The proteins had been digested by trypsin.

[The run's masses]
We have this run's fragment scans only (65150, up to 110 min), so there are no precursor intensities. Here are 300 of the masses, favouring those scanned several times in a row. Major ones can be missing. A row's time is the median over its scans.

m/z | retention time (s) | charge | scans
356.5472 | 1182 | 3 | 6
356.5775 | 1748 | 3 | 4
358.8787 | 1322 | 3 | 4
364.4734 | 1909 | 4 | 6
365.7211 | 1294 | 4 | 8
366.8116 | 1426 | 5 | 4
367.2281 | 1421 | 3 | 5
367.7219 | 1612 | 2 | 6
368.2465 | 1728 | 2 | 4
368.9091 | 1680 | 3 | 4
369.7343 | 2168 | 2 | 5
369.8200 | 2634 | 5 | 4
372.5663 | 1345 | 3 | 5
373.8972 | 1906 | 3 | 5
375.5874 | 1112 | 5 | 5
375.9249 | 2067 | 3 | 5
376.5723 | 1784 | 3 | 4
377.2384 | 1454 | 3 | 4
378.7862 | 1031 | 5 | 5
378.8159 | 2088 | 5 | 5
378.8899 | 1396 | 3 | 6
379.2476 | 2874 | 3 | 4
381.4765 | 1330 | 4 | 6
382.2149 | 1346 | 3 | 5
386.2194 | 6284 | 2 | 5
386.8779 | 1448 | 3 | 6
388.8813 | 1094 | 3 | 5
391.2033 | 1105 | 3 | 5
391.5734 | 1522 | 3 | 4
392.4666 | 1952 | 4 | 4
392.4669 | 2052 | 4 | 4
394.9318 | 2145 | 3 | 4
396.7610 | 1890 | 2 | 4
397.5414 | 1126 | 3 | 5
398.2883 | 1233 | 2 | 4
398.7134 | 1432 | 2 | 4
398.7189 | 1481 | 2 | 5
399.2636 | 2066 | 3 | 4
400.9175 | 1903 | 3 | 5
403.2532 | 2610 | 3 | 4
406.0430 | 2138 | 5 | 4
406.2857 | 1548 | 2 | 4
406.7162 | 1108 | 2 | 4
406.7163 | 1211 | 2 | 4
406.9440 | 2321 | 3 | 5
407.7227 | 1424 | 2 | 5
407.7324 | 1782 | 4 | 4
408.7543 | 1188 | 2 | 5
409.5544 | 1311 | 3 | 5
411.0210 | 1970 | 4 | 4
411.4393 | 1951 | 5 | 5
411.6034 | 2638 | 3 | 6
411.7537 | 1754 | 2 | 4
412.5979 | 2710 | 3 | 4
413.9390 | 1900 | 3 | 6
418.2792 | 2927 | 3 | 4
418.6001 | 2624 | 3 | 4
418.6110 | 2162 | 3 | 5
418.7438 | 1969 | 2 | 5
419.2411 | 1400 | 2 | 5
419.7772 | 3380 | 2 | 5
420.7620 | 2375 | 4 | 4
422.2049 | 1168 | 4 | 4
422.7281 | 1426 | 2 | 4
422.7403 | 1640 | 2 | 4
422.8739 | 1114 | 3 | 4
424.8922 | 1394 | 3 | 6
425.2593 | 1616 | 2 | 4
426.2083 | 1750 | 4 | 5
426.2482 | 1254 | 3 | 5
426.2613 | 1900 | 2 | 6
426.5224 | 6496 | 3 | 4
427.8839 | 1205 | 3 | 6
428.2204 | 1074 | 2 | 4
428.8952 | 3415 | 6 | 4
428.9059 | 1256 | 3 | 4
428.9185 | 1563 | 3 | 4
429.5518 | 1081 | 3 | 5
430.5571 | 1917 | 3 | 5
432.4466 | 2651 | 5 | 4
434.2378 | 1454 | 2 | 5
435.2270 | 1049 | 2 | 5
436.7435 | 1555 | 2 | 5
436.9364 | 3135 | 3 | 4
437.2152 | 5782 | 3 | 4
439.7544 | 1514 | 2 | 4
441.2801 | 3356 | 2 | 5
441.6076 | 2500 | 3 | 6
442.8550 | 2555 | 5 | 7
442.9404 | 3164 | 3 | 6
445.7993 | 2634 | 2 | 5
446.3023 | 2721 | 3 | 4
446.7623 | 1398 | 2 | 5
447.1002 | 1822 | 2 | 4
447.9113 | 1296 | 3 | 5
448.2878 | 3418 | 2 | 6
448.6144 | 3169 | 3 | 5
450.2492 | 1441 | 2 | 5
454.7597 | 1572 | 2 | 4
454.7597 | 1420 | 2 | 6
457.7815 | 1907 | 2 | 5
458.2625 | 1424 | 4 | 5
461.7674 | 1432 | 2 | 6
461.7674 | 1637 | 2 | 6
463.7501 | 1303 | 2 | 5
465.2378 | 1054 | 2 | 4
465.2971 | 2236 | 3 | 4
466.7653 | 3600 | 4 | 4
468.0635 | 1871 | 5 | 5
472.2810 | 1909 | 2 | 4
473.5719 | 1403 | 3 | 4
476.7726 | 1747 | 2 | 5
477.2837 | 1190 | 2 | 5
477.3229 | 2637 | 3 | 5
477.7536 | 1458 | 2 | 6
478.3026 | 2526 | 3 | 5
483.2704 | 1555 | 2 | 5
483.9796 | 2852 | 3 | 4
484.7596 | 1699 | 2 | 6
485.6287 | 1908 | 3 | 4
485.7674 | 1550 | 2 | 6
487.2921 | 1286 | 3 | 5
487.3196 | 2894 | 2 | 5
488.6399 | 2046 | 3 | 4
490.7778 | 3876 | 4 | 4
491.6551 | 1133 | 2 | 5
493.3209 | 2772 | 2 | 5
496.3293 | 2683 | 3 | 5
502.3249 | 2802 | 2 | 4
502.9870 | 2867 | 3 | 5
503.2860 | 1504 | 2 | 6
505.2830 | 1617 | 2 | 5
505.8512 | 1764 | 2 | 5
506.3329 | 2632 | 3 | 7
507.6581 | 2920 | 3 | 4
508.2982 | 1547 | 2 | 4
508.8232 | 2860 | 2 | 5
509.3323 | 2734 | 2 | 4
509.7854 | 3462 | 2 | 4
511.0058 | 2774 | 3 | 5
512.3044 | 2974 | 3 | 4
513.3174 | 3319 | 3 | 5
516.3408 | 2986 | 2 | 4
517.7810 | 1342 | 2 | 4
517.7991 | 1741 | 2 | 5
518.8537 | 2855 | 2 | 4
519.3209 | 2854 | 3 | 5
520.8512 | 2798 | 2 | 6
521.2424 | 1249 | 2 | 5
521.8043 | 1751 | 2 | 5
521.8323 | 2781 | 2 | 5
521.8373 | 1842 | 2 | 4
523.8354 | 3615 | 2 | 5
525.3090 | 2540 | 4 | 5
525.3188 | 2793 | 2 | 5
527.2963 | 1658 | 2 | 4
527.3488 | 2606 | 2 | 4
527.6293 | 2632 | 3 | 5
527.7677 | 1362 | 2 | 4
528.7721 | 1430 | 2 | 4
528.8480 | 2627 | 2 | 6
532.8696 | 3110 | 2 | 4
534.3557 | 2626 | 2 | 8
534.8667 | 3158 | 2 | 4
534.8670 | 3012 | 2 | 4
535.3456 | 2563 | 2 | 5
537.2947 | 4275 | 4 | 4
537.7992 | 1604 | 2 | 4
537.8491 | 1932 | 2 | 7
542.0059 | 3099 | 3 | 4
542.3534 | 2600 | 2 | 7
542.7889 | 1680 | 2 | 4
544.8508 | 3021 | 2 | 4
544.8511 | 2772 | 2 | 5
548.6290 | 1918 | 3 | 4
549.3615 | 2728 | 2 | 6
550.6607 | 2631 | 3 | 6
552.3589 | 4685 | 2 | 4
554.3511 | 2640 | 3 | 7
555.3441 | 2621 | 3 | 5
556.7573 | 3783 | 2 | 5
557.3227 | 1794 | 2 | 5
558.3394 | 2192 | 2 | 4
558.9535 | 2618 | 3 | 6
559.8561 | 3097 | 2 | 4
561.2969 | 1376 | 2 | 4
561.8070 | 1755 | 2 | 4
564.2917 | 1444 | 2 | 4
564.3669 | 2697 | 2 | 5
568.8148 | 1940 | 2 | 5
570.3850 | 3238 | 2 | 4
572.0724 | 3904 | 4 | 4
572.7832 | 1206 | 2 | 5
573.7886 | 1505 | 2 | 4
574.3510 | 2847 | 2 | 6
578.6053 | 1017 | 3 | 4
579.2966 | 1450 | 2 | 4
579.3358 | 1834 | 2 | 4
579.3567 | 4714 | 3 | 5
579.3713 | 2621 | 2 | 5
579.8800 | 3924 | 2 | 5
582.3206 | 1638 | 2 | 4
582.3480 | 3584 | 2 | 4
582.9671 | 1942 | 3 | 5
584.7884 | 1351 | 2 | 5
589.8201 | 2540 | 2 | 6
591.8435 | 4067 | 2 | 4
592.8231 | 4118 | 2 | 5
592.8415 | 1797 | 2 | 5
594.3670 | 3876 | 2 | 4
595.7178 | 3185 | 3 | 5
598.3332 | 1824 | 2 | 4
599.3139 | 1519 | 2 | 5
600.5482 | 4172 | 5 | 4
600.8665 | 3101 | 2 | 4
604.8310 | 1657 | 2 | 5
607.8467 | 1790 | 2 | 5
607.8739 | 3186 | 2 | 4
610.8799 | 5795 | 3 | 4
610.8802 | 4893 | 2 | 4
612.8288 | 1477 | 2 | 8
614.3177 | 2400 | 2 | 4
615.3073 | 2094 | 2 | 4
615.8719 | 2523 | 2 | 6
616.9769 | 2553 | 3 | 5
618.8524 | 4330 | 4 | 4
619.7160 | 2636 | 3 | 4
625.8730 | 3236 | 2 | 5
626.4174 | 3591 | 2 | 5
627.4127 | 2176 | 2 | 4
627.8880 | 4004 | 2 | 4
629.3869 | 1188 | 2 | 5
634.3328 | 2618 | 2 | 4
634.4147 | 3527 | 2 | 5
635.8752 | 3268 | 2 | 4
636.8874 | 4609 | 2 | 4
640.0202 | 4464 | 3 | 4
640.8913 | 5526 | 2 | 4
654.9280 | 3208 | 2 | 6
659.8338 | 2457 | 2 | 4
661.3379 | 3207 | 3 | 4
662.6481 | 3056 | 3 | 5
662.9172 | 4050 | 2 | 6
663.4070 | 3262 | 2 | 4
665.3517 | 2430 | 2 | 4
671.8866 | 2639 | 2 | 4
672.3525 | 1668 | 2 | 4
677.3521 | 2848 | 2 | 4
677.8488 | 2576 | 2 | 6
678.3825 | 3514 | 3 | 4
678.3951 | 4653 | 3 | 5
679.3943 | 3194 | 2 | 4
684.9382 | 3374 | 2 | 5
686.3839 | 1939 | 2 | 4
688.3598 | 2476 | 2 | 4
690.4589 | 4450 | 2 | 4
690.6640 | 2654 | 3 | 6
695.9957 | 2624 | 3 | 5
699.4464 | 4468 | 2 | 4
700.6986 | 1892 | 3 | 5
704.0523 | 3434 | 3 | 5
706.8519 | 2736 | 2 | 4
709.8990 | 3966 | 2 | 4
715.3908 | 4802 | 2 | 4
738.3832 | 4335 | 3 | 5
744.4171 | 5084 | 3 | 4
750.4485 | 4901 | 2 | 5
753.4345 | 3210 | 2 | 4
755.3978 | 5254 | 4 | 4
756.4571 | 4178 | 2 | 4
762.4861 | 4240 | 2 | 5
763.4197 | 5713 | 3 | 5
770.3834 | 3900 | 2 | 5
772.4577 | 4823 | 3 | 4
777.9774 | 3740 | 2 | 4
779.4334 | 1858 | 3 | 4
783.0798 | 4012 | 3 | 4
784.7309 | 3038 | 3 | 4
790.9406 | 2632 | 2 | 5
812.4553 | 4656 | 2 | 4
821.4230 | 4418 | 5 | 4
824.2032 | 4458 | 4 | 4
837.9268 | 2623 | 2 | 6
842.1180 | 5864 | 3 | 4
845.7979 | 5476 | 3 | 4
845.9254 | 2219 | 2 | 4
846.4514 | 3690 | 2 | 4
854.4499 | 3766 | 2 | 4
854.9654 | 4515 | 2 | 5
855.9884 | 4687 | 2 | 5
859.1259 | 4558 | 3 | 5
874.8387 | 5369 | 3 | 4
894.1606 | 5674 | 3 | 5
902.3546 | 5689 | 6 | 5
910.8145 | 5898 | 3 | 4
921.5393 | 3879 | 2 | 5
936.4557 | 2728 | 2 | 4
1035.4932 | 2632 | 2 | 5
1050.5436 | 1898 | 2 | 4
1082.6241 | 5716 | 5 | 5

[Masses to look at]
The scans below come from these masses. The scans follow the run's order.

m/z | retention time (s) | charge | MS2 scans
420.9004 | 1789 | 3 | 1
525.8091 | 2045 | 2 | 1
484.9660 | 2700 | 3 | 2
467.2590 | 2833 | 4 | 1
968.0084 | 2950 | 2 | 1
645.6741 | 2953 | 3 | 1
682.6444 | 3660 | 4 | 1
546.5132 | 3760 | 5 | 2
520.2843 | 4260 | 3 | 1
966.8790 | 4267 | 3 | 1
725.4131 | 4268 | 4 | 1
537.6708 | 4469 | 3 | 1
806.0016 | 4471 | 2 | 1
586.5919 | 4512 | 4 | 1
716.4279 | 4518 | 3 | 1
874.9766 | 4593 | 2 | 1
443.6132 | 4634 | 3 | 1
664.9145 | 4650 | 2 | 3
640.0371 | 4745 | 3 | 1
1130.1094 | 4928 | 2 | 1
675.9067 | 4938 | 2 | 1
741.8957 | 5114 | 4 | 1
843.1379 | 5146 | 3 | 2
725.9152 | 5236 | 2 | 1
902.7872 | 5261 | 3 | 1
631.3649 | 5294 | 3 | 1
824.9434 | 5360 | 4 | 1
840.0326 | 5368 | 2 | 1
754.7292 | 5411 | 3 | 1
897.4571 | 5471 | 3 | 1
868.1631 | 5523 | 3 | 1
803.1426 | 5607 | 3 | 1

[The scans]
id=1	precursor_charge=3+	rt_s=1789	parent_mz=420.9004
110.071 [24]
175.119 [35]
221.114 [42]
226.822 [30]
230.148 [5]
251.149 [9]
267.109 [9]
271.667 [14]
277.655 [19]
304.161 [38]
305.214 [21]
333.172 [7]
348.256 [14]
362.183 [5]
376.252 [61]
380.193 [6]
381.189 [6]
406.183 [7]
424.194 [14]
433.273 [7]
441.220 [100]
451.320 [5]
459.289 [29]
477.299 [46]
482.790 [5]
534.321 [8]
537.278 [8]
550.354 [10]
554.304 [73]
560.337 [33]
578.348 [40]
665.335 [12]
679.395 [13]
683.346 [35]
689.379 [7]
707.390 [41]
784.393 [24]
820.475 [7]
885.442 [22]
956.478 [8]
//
Fragment annotation:
m/z 175.12: y_1 +R
m/z 304.16: y_2 +E
m/z 441.22: y_3 +H
m/z 221.11: y_3++
m/z 554.30: y_4 +L
m/z 277.66: y_4++
m/z 683.35: y_5 +E
m/z 784.39: y_6 +T
m/z 885.44: y_7 +T
m/z 376.25: b_1 +[TMTpro]-A
m/z 477.30: b_2 +T
m/z 578.35: b_3 +T
m/z 707.39: b_4 +E
m/z 820.48: b_5 +L
m/z 424.19: y_3-NH3
m/z 537.28: y_4-NH3
m/z 665.34: y_5-H2O
m/z 333.17: y_5-H2O++
m/z 459.29: b_2-H2O
m/z 560.34: b_3-H2O
m/z 689.38: b_4-H2O
m/z 348.26: a_1
m/z 550.35: a_3
m/z 679.40: a_4
m/z 251.15: int LH
m/z 267.11: int HE
m/z 362.18: int ELH-H2O
m/z 380.19: int ELH
m/z 110.07: imm H
m/z 305.21: cleaved tag
Proposed peptides: {"[TMTpro]-ATTELHER": 0.99}

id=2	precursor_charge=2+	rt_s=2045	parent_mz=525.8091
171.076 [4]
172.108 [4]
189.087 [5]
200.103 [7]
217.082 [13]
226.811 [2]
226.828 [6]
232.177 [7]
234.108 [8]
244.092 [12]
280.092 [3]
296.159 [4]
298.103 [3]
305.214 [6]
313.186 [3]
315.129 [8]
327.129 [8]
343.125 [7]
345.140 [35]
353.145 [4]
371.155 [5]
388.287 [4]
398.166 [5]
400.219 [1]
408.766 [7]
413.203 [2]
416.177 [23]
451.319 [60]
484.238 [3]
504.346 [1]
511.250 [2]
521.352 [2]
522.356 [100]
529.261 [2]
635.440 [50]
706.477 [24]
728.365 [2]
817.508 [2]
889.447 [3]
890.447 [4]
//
Fragment annotation:
m/z 451.32: y_1 +K[TMTpro]
m/z 522.36: y_2 +A
m/z 635.44: y_3 +L
m/z 706.48: y_4 +A
m/z 217.08: b_2 +TD
m/z 345.14: b_3 +Q
m/z 416.18: b_4 +A
m/z 529.26: b_5 +L
m/z 504.35: y_2-H2O
m/z 817.51: y_5-NH3
m/z 327.13: b_3-H2O
m/z 398.17: b_4-H2O
m/z 511.25: b_5-H2O
m/z 189.09: a_2
m/z 172.11: int QA-CO
m/z 200.10: int QA
m/z 244.09: int DQ
m/z 313.19: int QAL
m/z 315.13: int DQA
m/z 305.21: cleaved tag
Proposed peptides: {"TDQALAK[TMTpro]": 0.98}

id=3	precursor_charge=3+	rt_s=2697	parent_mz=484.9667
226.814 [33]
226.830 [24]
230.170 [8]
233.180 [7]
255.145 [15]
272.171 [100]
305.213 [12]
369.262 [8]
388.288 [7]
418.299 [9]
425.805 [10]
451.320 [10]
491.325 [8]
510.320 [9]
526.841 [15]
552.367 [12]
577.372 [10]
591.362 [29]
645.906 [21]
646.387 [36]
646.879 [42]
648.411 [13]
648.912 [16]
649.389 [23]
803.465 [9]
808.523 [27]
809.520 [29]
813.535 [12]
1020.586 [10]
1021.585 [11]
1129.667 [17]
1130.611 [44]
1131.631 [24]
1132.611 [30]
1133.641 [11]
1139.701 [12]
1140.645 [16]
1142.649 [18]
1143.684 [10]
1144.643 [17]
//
Fragment annotation:
m/z 272.17: y_2 +PR
m/z 369.26: b_1++ +[TMTpro]-K[TMTpro]
m/z 425.81: b_2++ +I
m/z 491.33: b_3++ +M
m/z 526.84: b_4++ +A
m/z 591.36: b_5++ +E
m/z 255.15: y_2-NH3
m/z 305.21: cleaved tag
Proposed peptides: {"[TMTpro]-K[TMTpro]IMAEPR": 0.75, "anything else": 0.25}

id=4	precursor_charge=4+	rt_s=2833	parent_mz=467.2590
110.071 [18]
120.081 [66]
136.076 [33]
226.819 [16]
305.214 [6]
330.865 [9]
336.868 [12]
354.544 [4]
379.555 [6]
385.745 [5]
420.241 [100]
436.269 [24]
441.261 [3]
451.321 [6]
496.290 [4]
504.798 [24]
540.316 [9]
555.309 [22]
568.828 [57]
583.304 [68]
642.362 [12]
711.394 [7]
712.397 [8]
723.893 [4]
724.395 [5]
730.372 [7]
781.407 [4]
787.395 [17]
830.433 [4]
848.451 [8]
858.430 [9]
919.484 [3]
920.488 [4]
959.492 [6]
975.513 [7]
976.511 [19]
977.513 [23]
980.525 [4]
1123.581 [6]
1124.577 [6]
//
Fragment annotation:
m/z 385.75: y_3++ +YK[TMTpro]R
m/z 436.27: y_4++ +T
m/z 504.80: y_5++ +H
m/z 336.87: y_5+++
m/z 540.32: y_6++ +A
m/z 568.83: y_7++ +G
m/z 379.56: y_7+++
m/z 642.36: y_8++ +F
m/z 723.89: y_9++ +Y
m/z 420.24: b_1 +[TMTpro]-D
m/z 583.30: b_2 +Y
m/z 730.37: b_3 +F
m/z 787.40: b_4 +G
m/z 858.43: b_5 +A
m/z 496.29: y_5-NH3++
m/z 555.31: a_2
m/z 830.43: a_5
m/z 110.07: imm H
m/z 120.08: imm F
m/z 136.08: imm Y
m/z 305.21: cleaved tag
m/z 724.40: y_9++ iso1
Proposed peptides: {"[TMTpro]-DYFGAHTYK[TMTpro]R": 0.99}

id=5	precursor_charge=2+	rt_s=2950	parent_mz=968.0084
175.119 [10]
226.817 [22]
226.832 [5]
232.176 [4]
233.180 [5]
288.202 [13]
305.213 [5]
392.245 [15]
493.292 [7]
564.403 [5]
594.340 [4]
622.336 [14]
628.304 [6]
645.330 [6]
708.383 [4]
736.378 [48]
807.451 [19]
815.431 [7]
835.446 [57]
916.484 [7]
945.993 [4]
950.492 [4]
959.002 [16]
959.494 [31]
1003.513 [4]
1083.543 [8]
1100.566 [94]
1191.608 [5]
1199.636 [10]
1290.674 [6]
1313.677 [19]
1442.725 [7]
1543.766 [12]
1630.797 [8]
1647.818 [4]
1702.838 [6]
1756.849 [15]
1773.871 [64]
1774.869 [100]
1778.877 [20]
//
Fragment annotation:
m/z 175.12: y_1 +R
m/z 288.20: y_2 +L
m/z 645.33: y_5 +NNE
m/z 815.43: y_7 +AV
m/z 916.48: y_8 +T
m/z 1003.51: y_9 +S
m/z 1100.57: y_10 +P
m/z 1199.64: y_11 +V
m/z 1313.68: y_12 +N
m/z 1442.73: y_13 +E
m/z 1543.77: y_14 +T
m/z 392.25: b_1 +[TMTpro]-S
m/z 493.29: b_2 +T
m/z 622.34: b_3 +E
m/z 736.38: b_4 +N
m/z 835.45: b_5 +V
m/z 1191.61: b_9
m/z 1290.67: b_10 +V
m/z 1647.82: b_13 +NNE
m/z 628.30: y_5-NH3
m/z 1083.54: y_10-NH3
m/z 1630.80: b_13-NH3
m/z 594.34: a_3
m/z 708.38: a_4
m/z 807.45: a_5
m/z 959.00: p-H2O++
m/z 959.49: p-NH3++
m/z 305.21: cleaved tag
Proposed peptides: {"[TMTpro]-STENVPSTAVNNELR": 0.99}

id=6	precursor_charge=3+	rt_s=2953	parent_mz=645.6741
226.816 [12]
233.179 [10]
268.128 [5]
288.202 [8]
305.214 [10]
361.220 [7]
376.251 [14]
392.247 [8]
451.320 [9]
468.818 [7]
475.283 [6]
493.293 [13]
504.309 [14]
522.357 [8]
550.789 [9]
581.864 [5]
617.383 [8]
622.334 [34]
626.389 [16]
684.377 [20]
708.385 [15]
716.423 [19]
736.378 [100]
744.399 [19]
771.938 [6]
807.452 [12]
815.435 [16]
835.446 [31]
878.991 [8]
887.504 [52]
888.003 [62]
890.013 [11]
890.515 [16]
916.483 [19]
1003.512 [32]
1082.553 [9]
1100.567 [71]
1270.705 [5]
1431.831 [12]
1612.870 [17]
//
Same neutral mass as scan 5, at another charge and at about the same time. Shared peaks include scan 5's b_3, b_4, b_5, y_2, y_7, y_8, y_9 and y_10.
Fragment annotation:
m/z 288.20: y_2 +LR
m/z 744.40: y_6
m/z 815.44: y_7 +A
m/z 916.48: y_8 +T
m/z 1003.51: y_9 +S
m/z 1100.57: y_10 +P
m/z 550.79: y_10++
m/z 392.25: b_1 +[TMTpro]-S
m/z 493.29: b_2 +T
m/z 622.33: b_3 +E
m/z 736.38: b_4 +N
m/z 835.45: b_5 +V
m/z 1082.55: y_10-H2O
m/z 475.28: b_2-H2O
m/z 708.39: a_4
m/z 807.45: a_5
m/z 305.21: cleaved tag
Proposed peptides: {"[TMTpro]-STENVPSTAVNNELR": 0.99}

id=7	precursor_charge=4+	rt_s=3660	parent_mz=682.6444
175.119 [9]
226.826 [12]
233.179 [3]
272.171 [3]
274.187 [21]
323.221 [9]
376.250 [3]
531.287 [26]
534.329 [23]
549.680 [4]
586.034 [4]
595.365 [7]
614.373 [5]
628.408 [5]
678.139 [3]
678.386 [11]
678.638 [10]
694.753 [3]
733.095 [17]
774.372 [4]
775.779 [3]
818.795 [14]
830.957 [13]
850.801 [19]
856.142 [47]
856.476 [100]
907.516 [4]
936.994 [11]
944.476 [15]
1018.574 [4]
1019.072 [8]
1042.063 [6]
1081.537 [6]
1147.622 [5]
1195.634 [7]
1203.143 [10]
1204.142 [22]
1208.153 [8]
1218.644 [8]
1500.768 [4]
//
Fragment annotation:
m/z 175.12: y_1 +R
m/z 274.19: y_2 +V
m/z 531.29: y_4 +QE
m/z 774.37: y_6 +QD
m/z 944.48: y_8 +GL
m/z 1081.54: y_9 +H
m/z 830.96: y_11++ +K[TMTpro]F
m/z 936.99: y_13++ +PD
m/z 1042.06: y_15++ +PL
m/z 376.25: b_1 +[TMTpro]-A
m/z 323.22: b_3++ +LR
m/z 534.33: b_7++
m/z 549.68: b_9+++ +K[TMTpro]F
m/z 595.37: b_10+++ +H
m/z 614.37: b_11+++ +G
m/z 694.75: b_13+++ +LQ
m/z 733.10: b_14+++ +D
m/z 775.78: b_15+++ +Q
m/z 818.80: b_16+++ +E
m/z 628.41: b_3-NH3
m/z 678.14: p-H2O++++
m/z 678.39: p-NH3++++
m/z 678.64: p-NH3++++ iso1
Proposed peptides: {"[TMTpro]-ALRPLPDK[TMTpro]FHGLQDQEVR": 0.99}

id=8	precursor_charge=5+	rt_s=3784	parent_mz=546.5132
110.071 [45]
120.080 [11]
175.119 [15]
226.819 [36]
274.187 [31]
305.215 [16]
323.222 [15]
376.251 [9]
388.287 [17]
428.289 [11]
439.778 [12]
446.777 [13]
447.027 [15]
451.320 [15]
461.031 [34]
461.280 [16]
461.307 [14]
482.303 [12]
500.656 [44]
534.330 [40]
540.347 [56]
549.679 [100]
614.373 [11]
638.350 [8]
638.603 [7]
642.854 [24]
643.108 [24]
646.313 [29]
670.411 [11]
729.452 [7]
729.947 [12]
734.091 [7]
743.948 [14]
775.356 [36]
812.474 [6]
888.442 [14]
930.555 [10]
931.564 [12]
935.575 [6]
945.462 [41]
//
Against scan 7, the neutral mass is about 0.98 Da heavier. Shared peaks include that scan's b_1, b_3++, b_7++, b_9+++, b_11+++, y_1 and y_2. Shifted by that mass: scan 7's y_6 to 775.36, y_8 to 945.46.
Fragment annotation:
m/z 175.12: y_1 +R
m/z 274.19: y_2 +V
m/z 646.31: y_5 +DQE
m/z 775.36: y_6 +Q[Deamidated]
m/z 888.44: y_7 +L
m/z 945.46: y_8 +G
m/z 376.25: b_1 +[TMTpro]-A
m/z 323.22: b_3++ +LR
m/z 428.29: b_5++ +PL
m/z 534.33: b_7++ +PD
m/z 500.66: b_8+++ +K[TMTpro]
m/z 549.68: b_9+++ +F
m/z 614.37: b_11+++ +HG
m/z 110.07: imm H
m/z 120.08: imm F
m/z 305.22: cleaved tag
Proposed peptides: {"[TMTpro]-ALRPLPDK[TMTpro]FHGLQ[Deamidated]DQEVR": 0.95}

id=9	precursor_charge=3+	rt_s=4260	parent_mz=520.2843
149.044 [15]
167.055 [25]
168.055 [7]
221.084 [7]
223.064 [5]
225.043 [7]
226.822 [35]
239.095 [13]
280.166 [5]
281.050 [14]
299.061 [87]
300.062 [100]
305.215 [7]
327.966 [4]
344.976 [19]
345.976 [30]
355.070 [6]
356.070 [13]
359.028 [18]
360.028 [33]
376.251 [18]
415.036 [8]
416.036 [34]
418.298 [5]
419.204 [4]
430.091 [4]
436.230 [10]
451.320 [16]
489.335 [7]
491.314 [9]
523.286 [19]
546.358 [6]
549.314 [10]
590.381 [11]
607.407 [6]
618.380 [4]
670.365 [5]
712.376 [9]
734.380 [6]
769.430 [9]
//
Fragment annotation:
m/z 436.23: y_4
m/z 549.31: y_5 +I
m/z 712.38: y_6 +Y
m/z 376.25: b_1 +[TMTpro]-A
m/z 523.29: b_2 +M[Oxidation]
m/z 734.38: b_4 +PN
m/z 419.20: y_4-NH3
m/z 305.22: cleaved tag
Proposed peptides: {"[TMTpro]-AM[Oxidation]PNLYIGFGR": 0.90}

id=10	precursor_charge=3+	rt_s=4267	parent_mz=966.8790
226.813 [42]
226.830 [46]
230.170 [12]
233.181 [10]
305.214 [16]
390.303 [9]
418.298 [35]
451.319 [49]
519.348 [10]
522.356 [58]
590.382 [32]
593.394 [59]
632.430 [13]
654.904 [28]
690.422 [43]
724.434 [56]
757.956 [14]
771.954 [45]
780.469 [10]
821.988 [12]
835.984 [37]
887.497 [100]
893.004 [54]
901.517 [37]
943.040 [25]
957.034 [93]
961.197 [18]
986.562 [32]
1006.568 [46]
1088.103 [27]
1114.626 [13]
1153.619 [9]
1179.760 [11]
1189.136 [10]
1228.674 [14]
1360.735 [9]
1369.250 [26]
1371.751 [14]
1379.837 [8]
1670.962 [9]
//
Fragment annotation:
m/z 451.32: y_1 +K[TMTpro]
m/z 522.36: y_2 +A
m/z 593.39: y_3 +A
m/z 724.43: y_4 +M
m/z 887.50: y_5 +Y
m/z 986.56: y_6 +V
m/z 1114.63: y_7 +Q
m/z 1228.67: y_8 +N
m/z 418.30: b_1 +[TMTpro]-I
m/z 519.35: b_2 +T
m/z 632.43: b_3 +L
m/z 1179.76: b_5 +K[TMTpro]D
m/z 590.38: b_5++
m/z 654.90: b_6++ +E
m/z 1379.84: b_7 +A
m/z 690.42: b_7++
m/z 771.95: b_8++ +Y
m/z 1670.96: b_9 +Q
m/z 835.98: b_9++
m/z 893.00: b_10++ +N
m/z 957.03: b_11++ +Q
m/z 1006.57: b_12++ +V
m/z 1088.10: b_13++ +Y
m/z 1153.62: b_14++ +M
m/z 1189.14: b_15++ +A
m/z 390.30: a_1
m/z 961.20: p-NH3+++
m/z 305.21: cleaved tag
Proposed peptides: {"[TMTpro]-ITLK[TMTpro]DEAYQNQVYMAAK[TMTpro]": 0.99}

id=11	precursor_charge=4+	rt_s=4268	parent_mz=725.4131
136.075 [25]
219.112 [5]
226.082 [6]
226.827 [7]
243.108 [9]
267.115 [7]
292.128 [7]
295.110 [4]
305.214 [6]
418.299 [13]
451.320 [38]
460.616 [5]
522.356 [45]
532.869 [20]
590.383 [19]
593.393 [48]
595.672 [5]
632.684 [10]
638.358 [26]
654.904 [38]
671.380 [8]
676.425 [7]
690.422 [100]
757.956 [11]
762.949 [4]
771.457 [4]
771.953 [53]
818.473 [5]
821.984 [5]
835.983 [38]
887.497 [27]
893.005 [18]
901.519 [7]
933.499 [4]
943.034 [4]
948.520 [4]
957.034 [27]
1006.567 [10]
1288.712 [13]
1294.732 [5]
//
The same neutral mass as scan 10, in a different charge state and at about the same time. Shared peaks include scan 10's b_9++, b_10++, b_11++, b_12++, y_1, y_2, y_3 and y_5.
Fragment annotation:
m/z 451.32: y_1 +K[TMTpro]
m/z 522.36: y_2 +A
m/z 593.39: y_3 +A
m/z 887.50: y_5 +YM
m/z 418.30: b_1 +[TMTpro]-I
m/z 532.87: b_4++ +TLK[TMTpro]
m/z 590.38: b_5++ +D
m/z 654.90: b_6++ +E
m/z 690.42: b_7++ +A
m/z 771.95: b_8++ +Y
m/z 835.98: b_9++ +Q
m/z 893.01: b_10++ +N
m/z 957.03: b_11++ +Q
m/z 1006.57: b_12++ +V
m/z 762.95: b_8-H2O++
m/z 948.52: b_11-NH3++
m/z 243.11: int QN
m/z 267.12: int YM-CO
m/z 292.13: int YQ
m/z 295.11: int YM
m/z 136.08: imm Y
m/z 305.21: cleaved tag
Proposed peptides: {"[TMTpro]-ITLK[TMTpro]DEAYQNQVYMAAK[TMTpro]": 0.99}

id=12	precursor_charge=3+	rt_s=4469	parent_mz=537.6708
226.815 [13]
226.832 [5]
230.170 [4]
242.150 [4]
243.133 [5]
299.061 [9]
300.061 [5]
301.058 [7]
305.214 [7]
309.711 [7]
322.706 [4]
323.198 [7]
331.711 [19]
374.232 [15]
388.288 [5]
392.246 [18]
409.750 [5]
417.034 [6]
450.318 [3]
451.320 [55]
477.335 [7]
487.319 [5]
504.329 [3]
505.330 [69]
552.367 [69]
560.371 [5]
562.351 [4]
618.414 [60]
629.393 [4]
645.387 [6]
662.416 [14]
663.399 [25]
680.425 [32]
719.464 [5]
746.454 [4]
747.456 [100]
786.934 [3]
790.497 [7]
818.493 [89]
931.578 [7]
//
Fragment annotation:
m/z 451.32: y_1 +K[TMTpro]
m/z 552.37: y_2 +T
m/z 680.43: y_3 +Q
m/z 392.25: b_1 +[TMTpro]-S
m/z 505.33: b_2 +I
m/z 618.41: b_3 +I
m/z 747.46: b_4 +E
m/z 818.49: b_5 +A
m/z 931.58: b_6 +I
m/z 662.42: y_3-H2O
m/z 663.40: y_3-NH3
m/z 331.71: y_3-H2O++
m/z 487.32: b_2-H2O
m/z 477.34: a_2
m/z 719.46: a_4
m/z 790.50: a_5
m/z 242.15: int IQ
m/z 243.13: int IE
m/z 305.21: cleaved tag
Proposed peptides: {"[TMTpro]-SIIEAIQTK[TMTpro]": 0.99}

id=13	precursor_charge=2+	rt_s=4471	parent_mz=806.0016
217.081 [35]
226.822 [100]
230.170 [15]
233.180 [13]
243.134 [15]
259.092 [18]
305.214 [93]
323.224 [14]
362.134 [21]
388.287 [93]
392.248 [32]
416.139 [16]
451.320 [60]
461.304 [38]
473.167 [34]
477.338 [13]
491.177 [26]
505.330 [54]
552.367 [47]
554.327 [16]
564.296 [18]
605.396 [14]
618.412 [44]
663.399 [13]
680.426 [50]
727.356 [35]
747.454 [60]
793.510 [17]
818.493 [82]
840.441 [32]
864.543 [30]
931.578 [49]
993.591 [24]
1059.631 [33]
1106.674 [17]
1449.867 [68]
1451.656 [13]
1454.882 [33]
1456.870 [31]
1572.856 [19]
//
The same neutral mass as scan 12, in a different charge state and at about the same time. Shared peaks include scan 12's b_2, b_3, b_4, b_5, b_6, y_1, y_2 and y_3.
Fragment annotation:
m/z 451.32: y_1 +K[TMTpro]
m/z 552.37: y_2 +T
m/z 680.43: y_3 +Q
m/z 793.51: y_4 +I
m/z 864.54: y_5 +A
m/z 993.59: y_6 +E
m/z 1106.67: y_7 +I
m/z 392.25: b_1 +[TMTpro]-S
m/z 505.33: b_2 +I
m/z 618.41: b_3 +I
m/z 747.45: b_4 +E
m/z 818.49: b_5 +A
m/z 931.58: b_6 +I
m/z 1059.63: b_7 +Q
m/z 663.40: y_3-NH3
m/z 477.34: a_2
m/z 243.13: int IE
m/z 305.21: cleaved tag
Proposed peptides: {"[TMTpro]-SIIEAIQTK[TMTpro]": 0.99}

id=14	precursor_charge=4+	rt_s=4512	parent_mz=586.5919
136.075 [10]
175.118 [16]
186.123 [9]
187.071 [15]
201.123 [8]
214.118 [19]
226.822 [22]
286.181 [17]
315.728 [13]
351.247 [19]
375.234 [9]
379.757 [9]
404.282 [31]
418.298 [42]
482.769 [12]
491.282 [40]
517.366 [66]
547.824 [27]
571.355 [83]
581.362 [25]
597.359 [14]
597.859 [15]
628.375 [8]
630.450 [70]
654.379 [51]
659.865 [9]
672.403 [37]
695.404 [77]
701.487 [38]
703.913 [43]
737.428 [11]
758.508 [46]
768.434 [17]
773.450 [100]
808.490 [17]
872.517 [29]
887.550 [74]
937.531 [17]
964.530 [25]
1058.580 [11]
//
Fragment annotation:
m/z 175.12: y_1 +R
m/z 491.28: y_8++
m/z 547.82: y_9++ +I
m/z 597.36: y_10++ +V
m/z 654.38: y_11++ +N
m/z 703.91: y_12++ +V
m/z 768.43: y_13++ +E
m/z 418.30: b_1 +[TMTpro]-I
m/z 581.36: b_2 +Y
m/z 695.40: b_3 +N
m/z 808.49: b_4 +L
m/z 937.53: b_5 +E
m/z 964.53: y_8-NH3
m/z 482.77: y_8-NH3++
m/z 136.08: imm Y
m/z 597.86: y_10++ iso1
Proposed peptides: {"[TMTpro]-IYNLEVNVIPTNRPIQR": 0.99}

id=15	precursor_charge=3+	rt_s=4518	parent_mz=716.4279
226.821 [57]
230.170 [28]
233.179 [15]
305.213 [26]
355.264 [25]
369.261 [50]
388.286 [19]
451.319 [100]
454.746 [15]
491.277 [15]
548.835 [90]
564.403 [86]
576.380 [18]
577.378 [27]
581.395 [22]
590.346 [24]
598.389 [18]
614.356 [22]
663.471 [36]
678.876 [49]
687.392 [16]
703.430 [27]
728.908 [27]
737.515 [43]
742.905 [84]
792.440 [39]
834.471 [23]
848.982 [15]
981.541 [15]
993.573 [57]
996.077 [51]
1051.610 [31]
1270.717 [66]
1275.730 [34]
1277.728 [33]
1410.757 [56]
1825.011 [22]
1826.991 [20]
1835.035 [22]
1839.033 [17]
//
Fragment annotation:
m/z 451.32: y_1 +K[TMTpro]
m/z 564.40: y_2 +L
m/z 663.47: y_3 +V
m/z 1051.61: y_6 +MEQ
m/z 1410.76: y_9 +PFD
m/z 737.52: b_1 +[TMTpro]-K[TMTpro]
m/z 369.26: b_1++
m/z 548.84: b_4++ +PFD
m/z 614.36: b_5++ +M
m/z 678.88: b_6++ +E
m/z 742.91: b_7++ +Q
m/z 792.44: b_8++ +V
m/z 848.98: b_9++ +L
m/z 305.21: cleaved tag
Proposed peptides: {"[TMTpro]-K[TMTpro]PFDMEQVLK[TMTpro]": 0.99}

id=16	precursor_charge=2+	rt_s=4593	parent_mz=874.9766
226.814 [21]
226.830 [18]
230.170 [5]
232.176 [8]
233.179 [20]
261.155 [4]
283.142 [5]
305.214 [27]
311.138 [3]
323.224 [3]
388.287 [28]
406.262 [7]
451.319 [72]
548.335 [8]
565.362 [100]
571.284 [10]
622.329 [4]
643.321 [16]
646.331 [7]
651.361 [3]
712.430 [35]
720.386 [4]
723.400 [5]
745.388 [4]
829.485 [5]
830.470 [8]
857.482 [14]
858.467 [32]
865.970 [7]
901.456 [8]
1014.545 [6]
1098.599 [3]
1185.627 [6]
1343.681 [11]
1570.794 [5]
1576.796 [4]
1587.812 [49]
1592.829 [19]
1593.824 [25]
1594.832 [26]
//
Fragment annotation:
m/z 622.33: y_5
m/z 1098.60: y_9
m/z 1185.63: y_10 +S
m/z 1343.68: y_12 +SA
m/z 406.26: b_1 +[TMTpro]-T
m/z 651.36: b_4 +SAS
m/z 901.46: b_6 +SY
m/z 1014.55: b_7 +L
m/z 720.39: b_5-H2O
m/z 865.97: p-H2O++
m/z 305.21: cleaved tag
Proposed peptides: {"[TMTpro]-TSASSYLLGNLYR": 0.90}

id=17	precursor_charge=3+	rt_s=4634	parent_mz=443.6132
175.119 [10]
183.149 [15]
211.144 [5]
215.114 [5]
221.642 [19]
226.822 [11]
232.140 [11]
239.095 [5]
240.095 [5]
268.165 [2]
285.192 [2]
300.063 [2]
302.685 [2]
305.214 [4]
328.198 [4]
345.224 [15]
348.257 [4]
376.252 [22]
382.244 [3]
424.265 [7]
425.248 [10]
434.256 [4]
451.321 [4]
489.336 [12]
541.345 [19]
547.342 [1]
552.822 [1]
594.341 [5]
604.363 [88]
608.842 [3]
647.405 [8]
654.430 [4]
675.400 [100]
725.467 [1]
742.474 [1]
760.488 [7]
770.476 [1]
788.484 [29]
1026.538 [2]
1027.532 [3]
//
Fragment annotation:
m/z 175.12: y_1 +R
m/z 232.14: y_2 +G
m/z 345.22: y_3 +I
m/z 221.64: y_4++ +P
m/z 541.35: y_5 +V
m/z 654.43: y_6 +L
m/z 725.47: y_7 +A
m/z 376.25: b_1 +[TMTpro]-A
m/z 489.34: b_2 +I
m/z 604.36: b_3 +D
m/z 675.40: b_4 +A
m/z 788.48: b_5 +L
m/z 215.11: y_2-NH3
m/z 328.20: y_3-NH3
m/z 424.27: y_4-H2O
m/z 425.25: y_4-NH3
m/z 770.48: b_5-H2O
m/z 348.26: a_1
m/z 647.41: a_4
m/z 760.49: a_5
m/z 183.15: int PI-CO
m/z 211.14: int PI
m/z 268.17: int PIG
m/z 305.21: cleaved tag
Proposed peptides: {"[TMTpro]-AIDALVPIGR": 0.99}

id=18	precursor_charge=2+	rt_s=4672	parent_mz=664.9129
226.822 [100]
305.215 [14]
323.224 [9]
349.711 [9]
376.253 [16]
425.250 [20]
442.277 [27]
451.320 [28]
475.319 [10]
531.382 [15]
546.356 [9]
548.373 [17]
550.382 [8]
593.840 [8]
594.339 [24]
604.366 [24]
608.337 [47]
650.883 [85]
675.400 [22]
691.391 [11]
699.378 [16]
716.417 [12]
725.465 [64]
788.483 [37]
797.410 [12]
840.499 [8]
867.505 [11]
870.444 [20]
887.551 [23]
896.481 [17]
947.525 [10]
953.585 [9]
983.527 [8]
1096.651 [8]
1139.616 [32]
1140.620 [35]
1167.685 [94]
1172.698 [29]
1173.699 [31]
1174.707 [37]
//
The same neutral mass as scan 17, at another charge. The peaks in common include that scan's b_1, b_3, b_4, b_5 and y_7.
Fragment annotation:
m/z 442.28: y_4
m/z 725.47: y_7 +ALV
m/z 840.50: y_8 +D
m/z 953.59: y_9 +I
m/z 376.25: b_1 +[TMTpro]-A
m/z 604.37: b_3 +ID
m/z 675.40: b_4 +A
m/z 788.48: b_5 +L
m/z 887.55: b_6 +V
m/z 425.25: y_4-NH3
m/z 305.22: cleaved tag
Proposed peptides: {"[TMTpro]-AIDALVPIGR": 0.99}

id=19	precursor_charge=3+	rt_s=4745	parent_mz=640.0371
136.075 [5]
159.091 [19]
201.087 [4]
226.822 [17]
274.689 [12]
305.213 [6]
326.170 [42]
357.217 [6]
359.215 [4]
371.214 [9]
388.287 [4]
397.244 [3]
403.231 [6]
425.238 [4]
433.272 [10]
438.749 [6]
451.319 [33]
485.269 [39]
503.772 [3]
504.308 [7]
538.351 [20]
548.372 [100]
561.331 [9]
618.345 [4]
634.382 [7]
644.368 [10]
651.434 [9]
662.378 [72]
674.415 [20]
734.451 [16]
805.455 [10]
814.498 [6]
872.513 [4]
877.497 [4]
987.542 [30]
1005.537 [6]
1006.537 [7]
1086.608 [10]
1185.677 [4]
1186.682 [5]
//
Fragment annotation:
m/z 451.32: y_1 +K[TMTpro]
m/z 538.35: y_2 +S
m/z 651.43: y_3 +L
m/z 814.50: y_4 +Y
m/z 674.42: b_5
m/z 805.46: b_6 +M
m/z 1005.54: b_8 +AE
m/z 136.08: imm Y
m/z 305.21: cleaved tag
m/z 1006.54: b_8 iso1
Proposed peptides: {"[TMTpro]-LAAGGMAEVYLSK[TMTpro]": 0.99}
Looks chimeric with: [TMTpro]-QAGTPIDVVWPK[TMTpro]/3 at m/z 640.38, with b_2 504.31, y_2 548.37, b_3 561.33, b_4 662.38, y_3 734.45, b_6 872.51, b_7 987.54, b_8 1086.61, b_9 1185.68

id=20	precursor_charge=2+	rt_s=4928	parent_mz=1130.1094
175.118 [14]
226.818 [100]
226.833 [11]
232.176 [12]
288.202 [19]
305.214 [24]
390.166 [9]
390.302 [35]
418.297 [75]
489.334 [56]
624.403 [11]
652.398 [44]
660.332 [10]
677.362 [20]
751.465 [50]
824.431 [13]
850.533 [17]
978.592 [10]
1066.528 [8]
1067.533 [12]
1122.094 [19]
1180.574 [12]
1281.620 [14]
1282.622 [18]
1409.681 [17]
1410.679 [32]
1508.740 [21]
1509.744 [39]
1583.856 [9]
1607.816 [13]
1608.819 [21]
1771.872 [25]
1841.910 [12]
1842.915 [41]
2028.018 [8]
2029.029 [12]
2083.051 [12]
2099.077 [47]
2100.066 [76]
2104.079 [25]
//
Fragment annotation:
m/z 175.12: y_1 +R
m/z 288.20: y_2 +L
m/z 677.36: y_5 +PYE
m/z 824.43: y_6 +F
m/z 1066.53: y_9 +GGQ
m/z 1180.57: y_10 +N
m/z 1281.62: y_11 +T
m/z 1409.68: y_12 +Q
m/z 1508.74: y_13 +V
m/z 1607.82: y_14 +V
m/z 1841.91: y_16 +AY
m/z 418.30: b_1 +[TMTpro]-I
m/z 489.33: b_2 +A
m/z 652.40: b_3 +Y
m/z 751.47: b_4 +V
m/z 850.53: b_5 +V
m/z 978.59: b_6 +Q
m/z 660.33: y_5-NH3
m/z 390.30: a_1
m/z 624.40: a_3
m/z 390.17: int PYE
m/z 305.21: cleaved tag
m/z 1282.62: y_11 iso1
m/z 1608.82: y_14 iso1
Proposed peptides: {"[TMTpro]-IAYVVQTNGGQFPYELR": 0.99}

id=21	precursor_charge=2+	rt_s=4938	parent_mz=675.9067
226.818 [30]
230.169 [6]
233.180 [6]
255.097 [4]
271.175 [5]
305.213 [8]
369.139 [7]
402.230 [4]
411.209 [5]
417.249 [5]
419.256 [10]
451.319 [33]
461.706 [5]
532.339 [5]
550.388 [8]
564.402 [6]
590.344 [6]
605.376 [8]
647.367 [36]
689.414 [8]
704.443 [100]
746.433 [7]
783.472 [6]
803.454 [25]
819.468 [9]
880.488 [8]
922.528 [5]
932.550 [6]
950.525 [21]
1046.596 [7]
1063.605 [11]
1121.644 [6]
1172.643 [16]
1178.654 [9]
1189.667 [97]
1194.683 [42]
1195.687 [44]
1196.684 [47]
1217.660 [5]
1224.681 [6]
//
Fragment annotation:
m/z 605.38: y_5
m/z 704.44: y_6 +V
m/z 819.47: y_7 +D
m/z 932.55: y_8 +I
m/z 419.26: b_1 +[TMTpro]-N
m/z 532.34: b_2 +I
m/z 647.37: b_3 +D
m/z 746.43: b_4 +V
m/z 803.45: b_5 +G
m/z 950.53: b_6 +F
m/z 1063.61: b_7 +L
m/z 271.18: y_2-NH3
m/z 922.53: a_6
m/z 417.25: int VGFL
m/z 305.21: cleaved tag
Proposed peptides: {"[TMTpro]-NIDVGFLIR": 0.99}

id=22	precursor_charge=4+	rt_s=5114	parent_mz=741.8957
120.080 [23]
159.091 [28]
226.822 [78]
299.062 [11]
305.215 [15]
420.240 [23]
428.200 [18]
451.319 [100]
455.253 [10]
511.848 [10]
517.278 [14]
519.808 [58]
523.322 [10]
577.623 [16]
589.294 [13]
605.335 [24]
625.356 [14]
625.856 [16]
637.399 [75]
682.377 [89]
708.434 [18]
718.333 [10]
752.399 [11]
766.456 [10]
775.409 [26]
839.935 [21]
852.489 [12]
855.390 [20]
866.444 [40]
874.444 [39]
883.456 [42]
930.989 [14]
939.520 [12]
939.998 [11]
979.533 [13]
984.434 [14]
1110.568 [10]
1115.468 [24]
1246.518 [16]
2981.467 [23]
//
Fragment annotation:
m/z 451.32: y_1 +K[TMTpro]
m/z 637.40: y_2 +W
m/z 708.43: y_3 +A
m/z 852.49: y_5 +GS
m/z 939.52: y_6 +S
m/z 420.24: b_1 +[TMTpro]-N[Deamidated]
m/z 519.81: b_4++ +GK[TMTpro]E
m/z 625.36: b_6++ +PN
m/z 682.38: b_7++ +N
m/z 775.41: b_8++ +W
m/z 839.94: b_9++ +E
m/z 883.46: b_10++ +S
m/z 940.00: b_11++ +I
m/z 874.44: b_10-H2O++
m/z 930.99: b_11-H2O++
m/z 120.08: imm F
m/z 159.09: imm W
m/z 305.22: cleaved tag
m/z 625.86: b_6++ iso1
Proposed peptides: {"[TMTpro]-N[Deamidated]GK[TMTpro]EPNNWESIFSGSAWK[TMTpro]": 0.99}

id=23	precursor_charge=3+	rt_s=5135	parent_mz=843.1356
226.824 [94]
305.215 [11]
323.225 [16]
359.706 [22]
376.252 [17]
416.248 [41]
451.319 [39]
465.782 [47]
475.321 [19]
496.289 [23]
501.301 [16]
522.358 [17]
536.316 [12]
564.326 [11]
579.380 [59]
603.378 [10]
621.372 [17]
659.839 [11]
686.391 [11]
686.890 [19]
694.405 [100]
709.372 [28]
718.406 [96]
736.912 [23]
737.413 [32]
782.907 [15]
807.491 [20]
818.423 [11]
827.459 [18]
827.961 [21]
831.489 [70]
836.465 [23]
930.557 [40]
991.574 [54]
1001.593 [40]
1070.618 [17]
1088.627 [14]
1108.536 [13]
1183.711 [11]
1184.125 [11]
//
Fragment annotation:
m/z 451.32: y_1 +K[TMTpro]
m/z 522.36: y_2 +A
m/z 579.38: y_3 +G
m/z 694.41: y_4 +N[Deamidated]
m/z 807.49: y_5 +I
m/z 991.57: y_7 +PS
m/z 496.29: y_7++
m/z 376.25: b_1 +[TMTpro]-A
m/z 475.32: b_2 +V
m/z 603.38: b_3 +Q
m/z 718.41: b_4 +D
m/z 831.49: b_5 +L
m/z 930.56: b_6 +V
m/z 1001.59: b_7 +A
m/z 1088.63: b_8 +S
m/z 1070.62: b_8-H2O
m/z 1183.71: b_9-H2O
m/z 305.22: cleaved tag
Proposed peptides: {"[TMTpro]-AVQDLVASLM[Oxidation]TSPSIN[Deamidated]GAK[TMTpro]": 0.99}

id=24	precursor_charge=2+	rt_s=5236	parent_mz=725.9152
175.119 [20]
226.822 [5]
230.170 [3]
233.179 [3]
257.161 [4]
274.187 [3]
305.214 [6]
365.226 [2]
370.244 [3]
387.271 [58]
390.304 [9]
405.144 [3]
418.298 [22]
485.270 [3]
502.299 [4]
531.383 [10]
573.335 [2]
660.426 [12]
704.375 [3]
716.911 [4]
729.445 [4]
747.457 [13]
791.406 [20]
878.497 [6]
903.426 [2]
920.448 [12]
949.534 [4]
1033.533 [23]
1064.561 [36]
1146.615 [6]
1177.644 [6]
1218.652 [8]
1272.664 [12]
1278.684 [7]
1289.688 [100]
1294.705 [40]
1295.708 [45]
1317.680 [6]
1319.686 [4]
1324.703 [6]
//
Fragment annotation:
m/z 175.12: y_1 +R
m/z 274.19: y_2 +V
m/z 387.27: y_3 +L
m/z 502.30: y_4 +D
m/z 573.34: y_5 +A
m/z 704.38: y_6 +M
m/z 791.41: y_7 +S
m/z 920.45: y_8 +E
m/z 1033.53: y_9 +I
m/z 418.30: b_1 +[TMTpro]-L
m/z 531.38: b_2 +I
m/z 660.43: b_3 +E
m/z 747.46: b_4 +S
m/z 878.50: b_5 +M
m/z 949.53: b_6 +A
m/z 1064.56: b_7 +D
m/z 1177.64: b_8 +L
m/z 257.16: y_2-NH3
m/z 370.24: y_3-NH3
m/z 485.27: y_4-NH3
m/z 903.43: y_8-NH3
m/z 729.45: b_4-H2O
m/z 390.30: a_1
m/z 716.91: p-H2O++
m/z 405.14: int SMAD
m/z 305.21: cleaved tag
Proposed peptides: {"[TMTpro]-LIESMADLVR": 0.99}

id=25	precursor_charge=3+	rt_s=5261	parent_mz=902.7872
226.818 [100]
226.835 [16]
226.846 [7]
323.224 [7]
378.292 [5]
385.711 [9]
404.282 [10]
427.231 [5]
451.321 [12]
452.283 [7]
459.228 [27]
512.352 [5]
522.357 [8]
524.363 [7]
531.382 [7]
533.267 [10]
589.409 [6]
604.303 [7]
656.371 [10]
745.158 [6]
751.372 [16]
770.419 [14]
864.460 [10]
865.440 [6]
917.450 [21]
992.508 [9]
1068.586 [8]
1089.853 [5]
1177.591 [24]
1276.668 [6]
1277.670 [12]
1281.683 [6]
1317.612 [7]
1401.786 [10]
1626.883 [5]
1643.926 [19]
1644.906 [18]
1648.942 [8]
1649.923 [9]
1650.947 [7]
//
Fragment annotation:
m/z 533.27: y_5
m/z 604.30: y_6 +A
m/z 751.37: y_7 +F
m/z 864.46: y_8 +L
m/z 992.51: y_9 +Q
m/z 1177.59: y_11 +GQ
m/z 1276.67: y_12 +V
m/z 452.28: b_1 +[TMTpro]-F
m/z 656.37: b_3 +GF
m/z 770.42: b_4 +N
m/z 917.45: b_5 +M[Oxidation]
m/z 1317.61: b_9
m/z 427.23: int GQQL
Proposed peptides: {"[TMTpro]-FGFNM[Oxidation]IDDGLVGQQLFAGEATR": 0.99}

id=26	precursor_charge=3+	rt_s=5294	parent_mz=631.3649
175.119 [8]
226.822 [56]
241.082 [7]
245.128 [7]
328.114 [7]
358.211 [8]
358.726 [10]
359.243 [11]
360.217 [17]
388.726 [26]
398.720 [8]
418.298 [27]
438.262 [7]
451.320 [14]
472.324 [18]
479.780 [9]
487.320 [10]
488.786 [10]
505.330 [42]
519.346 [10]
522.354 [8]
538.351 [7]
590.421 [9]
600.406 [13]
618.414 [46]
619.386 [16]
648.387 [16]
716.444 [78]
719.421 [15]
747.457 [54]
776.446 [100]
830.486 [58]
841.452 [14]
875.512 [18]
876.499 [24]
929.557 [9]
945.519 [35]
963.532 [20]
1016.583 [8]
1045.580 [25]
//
Fragment annotation:
m/z 175.12: y_1 +R
m/z 359.24: y_3 +LA
m/z 472.32: y_4 +L
m/z 619.39: y_5 +F
m/z 716.44: y_6 +P
m/z 358.73: y_6++
m/z 830.49: y_7 +N
m/z 929.56: y_8 +V
m/z 1016.58: y_9 +S
m/z 418.30: b_1 +[TMTpro]-L
m/z 505.33: b_2 +S
m/z 618.41: b_3 +I
m/z 747.46: b_4 +E
m/z 876.50: b_5 +E
m/z 963.53: b_6 +S
m/z 487.32: b_2-H2O
m/z 600.41: b_3-H2O
m/z 945.52: b_6-H2O
m/z 590.42: a_3
m/z 245.13: int PF
m/z 358.21: int PFL
Proposed peptides: {"[TMTpro]-LSIEESVNPFLLAR": 0.99}

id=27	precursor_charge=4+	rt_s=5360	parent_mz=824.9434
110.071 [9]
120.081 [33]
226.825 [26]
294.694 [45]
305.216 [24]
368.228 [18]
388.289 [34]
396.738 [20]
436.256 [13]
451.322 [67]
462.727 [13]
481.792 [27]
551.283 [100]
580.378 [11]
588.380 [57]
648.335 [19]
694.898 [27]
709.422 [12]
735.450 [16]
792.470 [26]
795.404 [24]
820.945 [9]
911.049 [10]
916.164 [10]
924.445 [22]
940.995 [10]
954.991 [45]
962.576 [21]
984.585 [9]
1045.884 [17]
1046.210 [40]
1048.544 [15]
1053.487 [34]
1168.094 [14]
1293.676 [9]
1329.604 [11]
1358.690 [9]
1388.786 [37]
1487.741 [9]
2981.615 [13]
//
Fragment annotation:
m/z 451.32: y_1 +K[TMTpro]
m/z 588.38: y_2 +H
m/z 294.69: y_2++
m/z 735.45: y_3 +F
m/z 368.23: y_3++
m/z 792.47: y_4 +G
m/z 396.74: y_4++
m/z 962.58: y_6 +GL
m/z 481.79: y_6++
m/z 1388.79: y_10
m/z 694.90: y_10++
m/z 911.05: y_11++ +K[TMTpro]
m/z 984.59: y_12++ +F
m/z 916.16: y_18+++
m/z 436.26: b_1 +[TMTpro]-M
m/z 551.28: b_2 +D
m/z 648.34: b_3 +P
m/z 795.40: b_4 +F
m/z 924.45: b_5 +E
m/z 1053.49: b_6 +E
m/z 1329.60: b_8 +FE
m/z 954.99: b_10++ +FK[TMTpro]
m/z 1168.09: b_14++
m/z 580.38: int FK[TMTpro]
m/z 709.42: int EFK[TMTpro]
m/z 110.07: imm H
m/z 120.08: imm F
m/z 305.22: cleaved tag
Proposed peptides: {"[TMTpro]-MDPFEEFEFK[TMTpro]PLTDGLGFHK[TMTpro]": 0.99}

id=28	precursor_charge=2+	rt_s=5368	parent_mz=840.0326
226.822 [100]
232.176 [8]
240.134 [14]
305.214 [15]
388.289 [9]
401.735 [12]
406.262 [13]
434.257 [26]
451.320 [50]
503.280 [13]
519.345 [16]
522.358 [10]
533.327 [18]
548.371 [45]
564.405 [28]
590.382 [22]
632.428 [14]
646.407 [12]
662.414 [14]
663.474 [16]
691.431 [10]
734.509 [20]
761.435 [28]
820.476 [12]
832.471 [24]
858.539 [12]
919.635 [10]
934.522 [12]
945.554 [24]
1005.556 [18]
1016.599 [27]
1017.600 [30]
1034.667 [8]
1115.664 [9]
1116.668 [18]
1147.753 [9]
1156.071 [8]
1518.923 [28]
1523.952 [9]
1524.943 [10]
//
Fragment annotation:
m/z 451.32: y_1 +K[TMTpro]
m/z 564.41: y_2 +L
m/z 663.47: y_3 +V
m/z 734.51: y_4 +A
m/z 434.26: b_1 +[TMTpro]-E
m/z 533.33: b_2 +V
m/z 646.41: b_3 +L
m/z 761.44: b_4 +D
m/z 832.47: b_5 +A
m/z 945.55: b_6 +L
m/z 1016.60: b_7 +A
m/z 1115.66: b_8 +V
m/z 406.26: a_1
m/z 305.21: cleaved tag
m/z 1017.60: b_7 iso1
Proposed peptides: {"[TMTpro]-EVLDALAVLK[TMTpro]": 0.99}

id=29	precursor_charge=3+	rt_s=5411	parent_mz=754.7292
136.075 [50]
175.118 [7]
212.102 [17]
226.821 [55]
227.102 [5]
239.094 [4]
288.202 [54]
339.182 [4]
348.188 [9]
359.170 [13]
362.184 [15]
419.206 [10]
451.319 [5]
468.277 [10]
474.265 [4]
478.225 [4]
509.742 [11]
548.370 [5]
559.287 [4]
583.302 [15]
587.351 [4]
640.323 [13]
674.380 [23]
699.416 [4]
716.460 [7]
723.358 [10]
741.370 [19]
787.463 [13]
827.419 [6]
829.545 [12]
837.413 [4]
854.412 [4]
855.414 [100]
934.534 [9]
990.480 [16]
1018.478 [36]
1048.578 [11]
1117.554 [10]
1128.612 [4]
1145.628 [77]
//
Fragment annotation:
m/z 175.12: y_1 +R
m/z 288.20: y_2 +I
m/z 474.27: y_4 +AD
m/z 587.35: y_5 +L
m/z 674.38: y_6 +S
m/z 787.46: y_7 +L
m/z 934.53: y_8 +F
m/z 1048.58: y_9 +N
m/z 1145.63: y_10 +P
m/z 468.28: b_1 +[TMTpro]-Y
m/z 583.30: b_2 +D
m/z 640.32: b_3 +G
m/z 741.37: b_4 +T
m/z 855.41: b_5 +N
m/z 1018.48: b_6 +Y
m/z 1117.55: b_7 +V
m/z 1128.61: y_10-NH3
m/z 723.36: b_4-H2O
m/z 837.41: b_5-H2O
m/z 827.42: a_5
m/z 990.48: a_6
m/z 212.10: int PN
m/z 359.17: int PNF
m/z 478.23: int TNYV
m/z 559.29: int PNFLS
m/z 136.08: imm Y
Proposed peptides: {"[TMTpro]-YDGTNYVPNFLSLADIR": 0.99}

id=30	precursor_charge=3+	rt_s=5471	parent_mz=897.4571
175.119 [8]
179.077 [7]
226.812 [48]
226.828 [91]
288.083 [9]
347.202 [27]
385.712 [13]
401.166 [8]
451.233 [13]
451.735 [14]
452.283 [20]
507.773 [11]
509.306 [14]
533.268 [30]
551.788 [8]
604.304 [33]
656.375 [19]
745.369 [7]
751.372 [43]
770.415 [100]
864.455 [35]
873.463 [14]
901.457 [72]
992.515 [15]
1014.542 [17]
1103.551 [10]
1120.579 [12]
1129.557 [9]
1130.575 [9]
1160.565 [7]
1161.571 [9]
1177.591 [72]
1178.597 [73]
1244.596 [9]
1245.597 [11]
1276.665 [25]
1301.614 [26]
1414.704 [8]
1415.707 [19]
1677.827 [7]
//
Against scan 25, this peptide measures about 15.99 Da lighter. The peaks in common include scan 25's b_4, y_5, y_6, y_7, y_8, y_9, y_11 and y_12. Shifted by that mass: that scan's b_5 to 901.46, b_9 to 1301.61.
Fragment annotation:
m/z 175.12: y_1 +R
m/z 347.20: y_3 +AT
m/z 533.27: y_5 +GE
m/z 604.30: y_6 +A
m/z 751.37: y_7 +F
m/z 864.46: y_8 +L
m/z 992.52: y_9 +Q
m/z 1120.58: y_10 +Q
m/z 1177.59: y_11 +G
m/z 1276.67: y_12 +V
m/z 452.28: b_1 +[TMTpro]-F
m/z 509.31: b_2 +G
m/z 656.38: b_3 +F
m/z 770.42: b_4 +N
m/z 901.46: b_5 +M
m/z 1014.54: b_6 +I
m/z 1129.56: b_7 +D
m/z 1244.60: b_8 +D
m/z 1301.61: b_9 +G
m/z 1414.70: b_10 +L
m/z 1103.55: y_10-NH3
m/z 551.79: y_10-H2O++
m/z 1160.57: y_11-NH3
m/z 873.46: a_5
m/z 288.08: int DDG
m/z 401.17: int IDDG
m/z 1161.57: y_11-NH3 iso1
m/z 1178.60: y_11 iso1
m/z 1245.60: b_8 iso1
Proposed peptides: {"[TMTpro]-FGFNMIDDGLVGQQLFAGEATR": 0.99}

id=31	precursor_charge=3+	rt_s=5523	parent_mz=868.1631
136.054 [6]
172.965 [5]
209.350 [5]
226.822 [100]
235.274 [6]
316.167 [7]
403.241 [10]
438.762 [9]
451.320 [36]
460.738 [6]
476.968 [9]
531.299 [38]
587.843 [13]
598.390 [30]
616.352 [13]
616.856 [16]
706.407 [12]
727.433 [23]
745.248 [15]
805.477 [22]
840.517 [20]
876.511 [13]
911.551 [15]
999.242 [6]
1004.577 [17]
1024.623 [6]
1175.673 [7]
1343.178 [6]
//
Fragment annotation:
m/z 451.32: y_1 +K[TMTpro]
m/z 598.39: y_2 +F
m/z 727.43: y_3 +E
m/z 840.52: y_4 +L
m/z 911.55: y_5 +A
m/z 706.41: b_4
m/z 805.48: b_5 +V
m/z 876.51: b_6 +A
m/z 1004.58: b_7 +Q
Proposed peptides: {"[TMTpro]-SQSVVAQGLGAEFLALEFK[TMTpro]": 0.99}

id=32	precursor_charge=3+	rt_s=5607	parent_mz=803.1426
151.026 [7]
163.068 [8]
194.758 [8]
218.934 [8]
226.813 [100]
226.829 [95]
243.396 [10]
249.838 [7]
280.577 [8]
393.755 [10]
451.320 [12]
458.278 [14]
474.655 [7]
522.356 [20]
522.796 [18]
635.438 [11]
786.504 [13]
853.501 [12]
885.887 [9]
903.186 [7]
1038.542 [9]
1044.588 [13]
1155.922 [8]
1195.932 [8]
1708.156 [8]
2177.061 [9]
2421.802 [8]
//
Fragment annotation:
m/z 451.32: y_1 +K[TMTpro]
m/z 522.36: y_2 +A
m/z 635.44: y_3 +I
m/z 853.50: y_5 +M[Oxidation]A
m/z 786.50: b_5
m/z 1044.59: b_7 +EE
Proposed peptides: {"[TMTpro]-TPVLAEELAVNLM[Oxidation]AIAK[TMTpro]": 0.90}

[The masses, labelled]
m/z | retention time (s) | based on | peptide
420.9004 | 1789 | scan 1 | [TMTpro]-ATTELHER
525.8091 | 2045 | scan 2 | TDQALAK[TMTpro]
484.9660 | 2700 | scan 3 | [TMTpro]-K[TMTpro]IMAEPR (uncertain)
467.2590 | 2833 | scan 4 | [TMTpro]-DYFGAHTYK[TMTpro]R
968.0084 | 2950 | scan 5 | [TMTpro]-STENVPSTAVNNELR
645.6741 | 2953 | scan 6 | [TMTpro]-STENVPSTAVNNELR
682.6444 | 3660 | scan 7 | [TMTpro]-ALRPLPDK[TMTpro]FHGLQDQEVR
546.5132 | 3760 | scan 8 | [TMTpro]-ALRPLPDK[TMTpro]FHGLQ[Deamidated]DQEVR
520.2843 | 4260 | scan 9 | [TMTpro]-AM[Oxidation]PNLYIGFGR
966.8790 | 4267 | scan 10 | [TMTpro]-ITLK[TMTpro]DEAYQNQVYMAAK[TMTpro]
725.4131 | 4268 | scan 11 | [TMTpro]-ITLK[TMTpro]DEAYQNQVYMAAK[TMTpro]
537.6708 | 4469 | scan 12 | [TMTpro]-SIIEAIQTK[TMTpro]
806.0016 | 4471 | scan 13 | [TMTpro]-SIIEAIQTK[TMTpro]
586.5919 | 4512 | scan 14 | [TMTpro]-IYNLEVNVIPTNRPIQR
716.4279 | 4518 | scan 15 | [TMTpro]-K[TMTpro]PFDMEQVLK[TMTpro]
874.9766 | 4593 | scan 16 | [TMTpro]-TSASSYLLGNLYR
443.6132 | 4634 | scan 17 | [TMTpro]-AIDALVPIGR
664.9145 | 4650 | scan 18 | [TMTpro]-AIDALVPIGR
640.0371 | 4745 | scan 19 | [TMTpro]-LAAGGMAEVYLSK[TMTpro]
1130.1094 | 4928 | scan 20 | [TMTpro]-IAYVVQTNGGQFPYELR
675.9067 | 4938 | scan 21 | [TMTpro]-NIDVGFLIR
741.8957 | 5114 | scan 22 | [TMTpro]-N[Deamidated]GK[TMTpro]EPNNWESIFSGSAWK[TMTpro]
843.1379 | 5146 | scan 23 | [TMTpro]-AVQDLVASLM[Oxidation]TSPSIN[Deamidated]GAK[TMTpro]
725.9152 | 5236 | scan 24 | [TMTpro]-LIESMADLVR
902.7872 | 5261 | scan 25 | [TMTpro]-FGFNM[Oxidation]IDDGLVGQQLFAGEATR
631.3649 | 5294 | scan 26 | [TMTpro]-LSIEESVNPFLLAR
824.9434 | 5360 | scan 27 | [TMTpro]-MDPFEEFEFK[TMTpro]PLTDGLGFHK[TMTpro]
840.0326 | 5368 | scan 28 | [TMTpro]-EVLDALAVLK[TMTpro]
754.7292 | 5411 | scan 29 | [TMTpro]-YDGTNYVPNFLSLADIR
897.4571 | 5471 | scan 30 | [TMTpro]-FGFNMIDDGLVGQQLFAGEATR
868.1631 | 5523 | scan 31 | [TMTpro]-SQSVVAQGLGAEFLALEFK[TMTpro]
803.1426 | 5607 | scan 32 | [TMTpro]-TPVLAEELAVNLM[Oxidation]AIAK[TMTpro]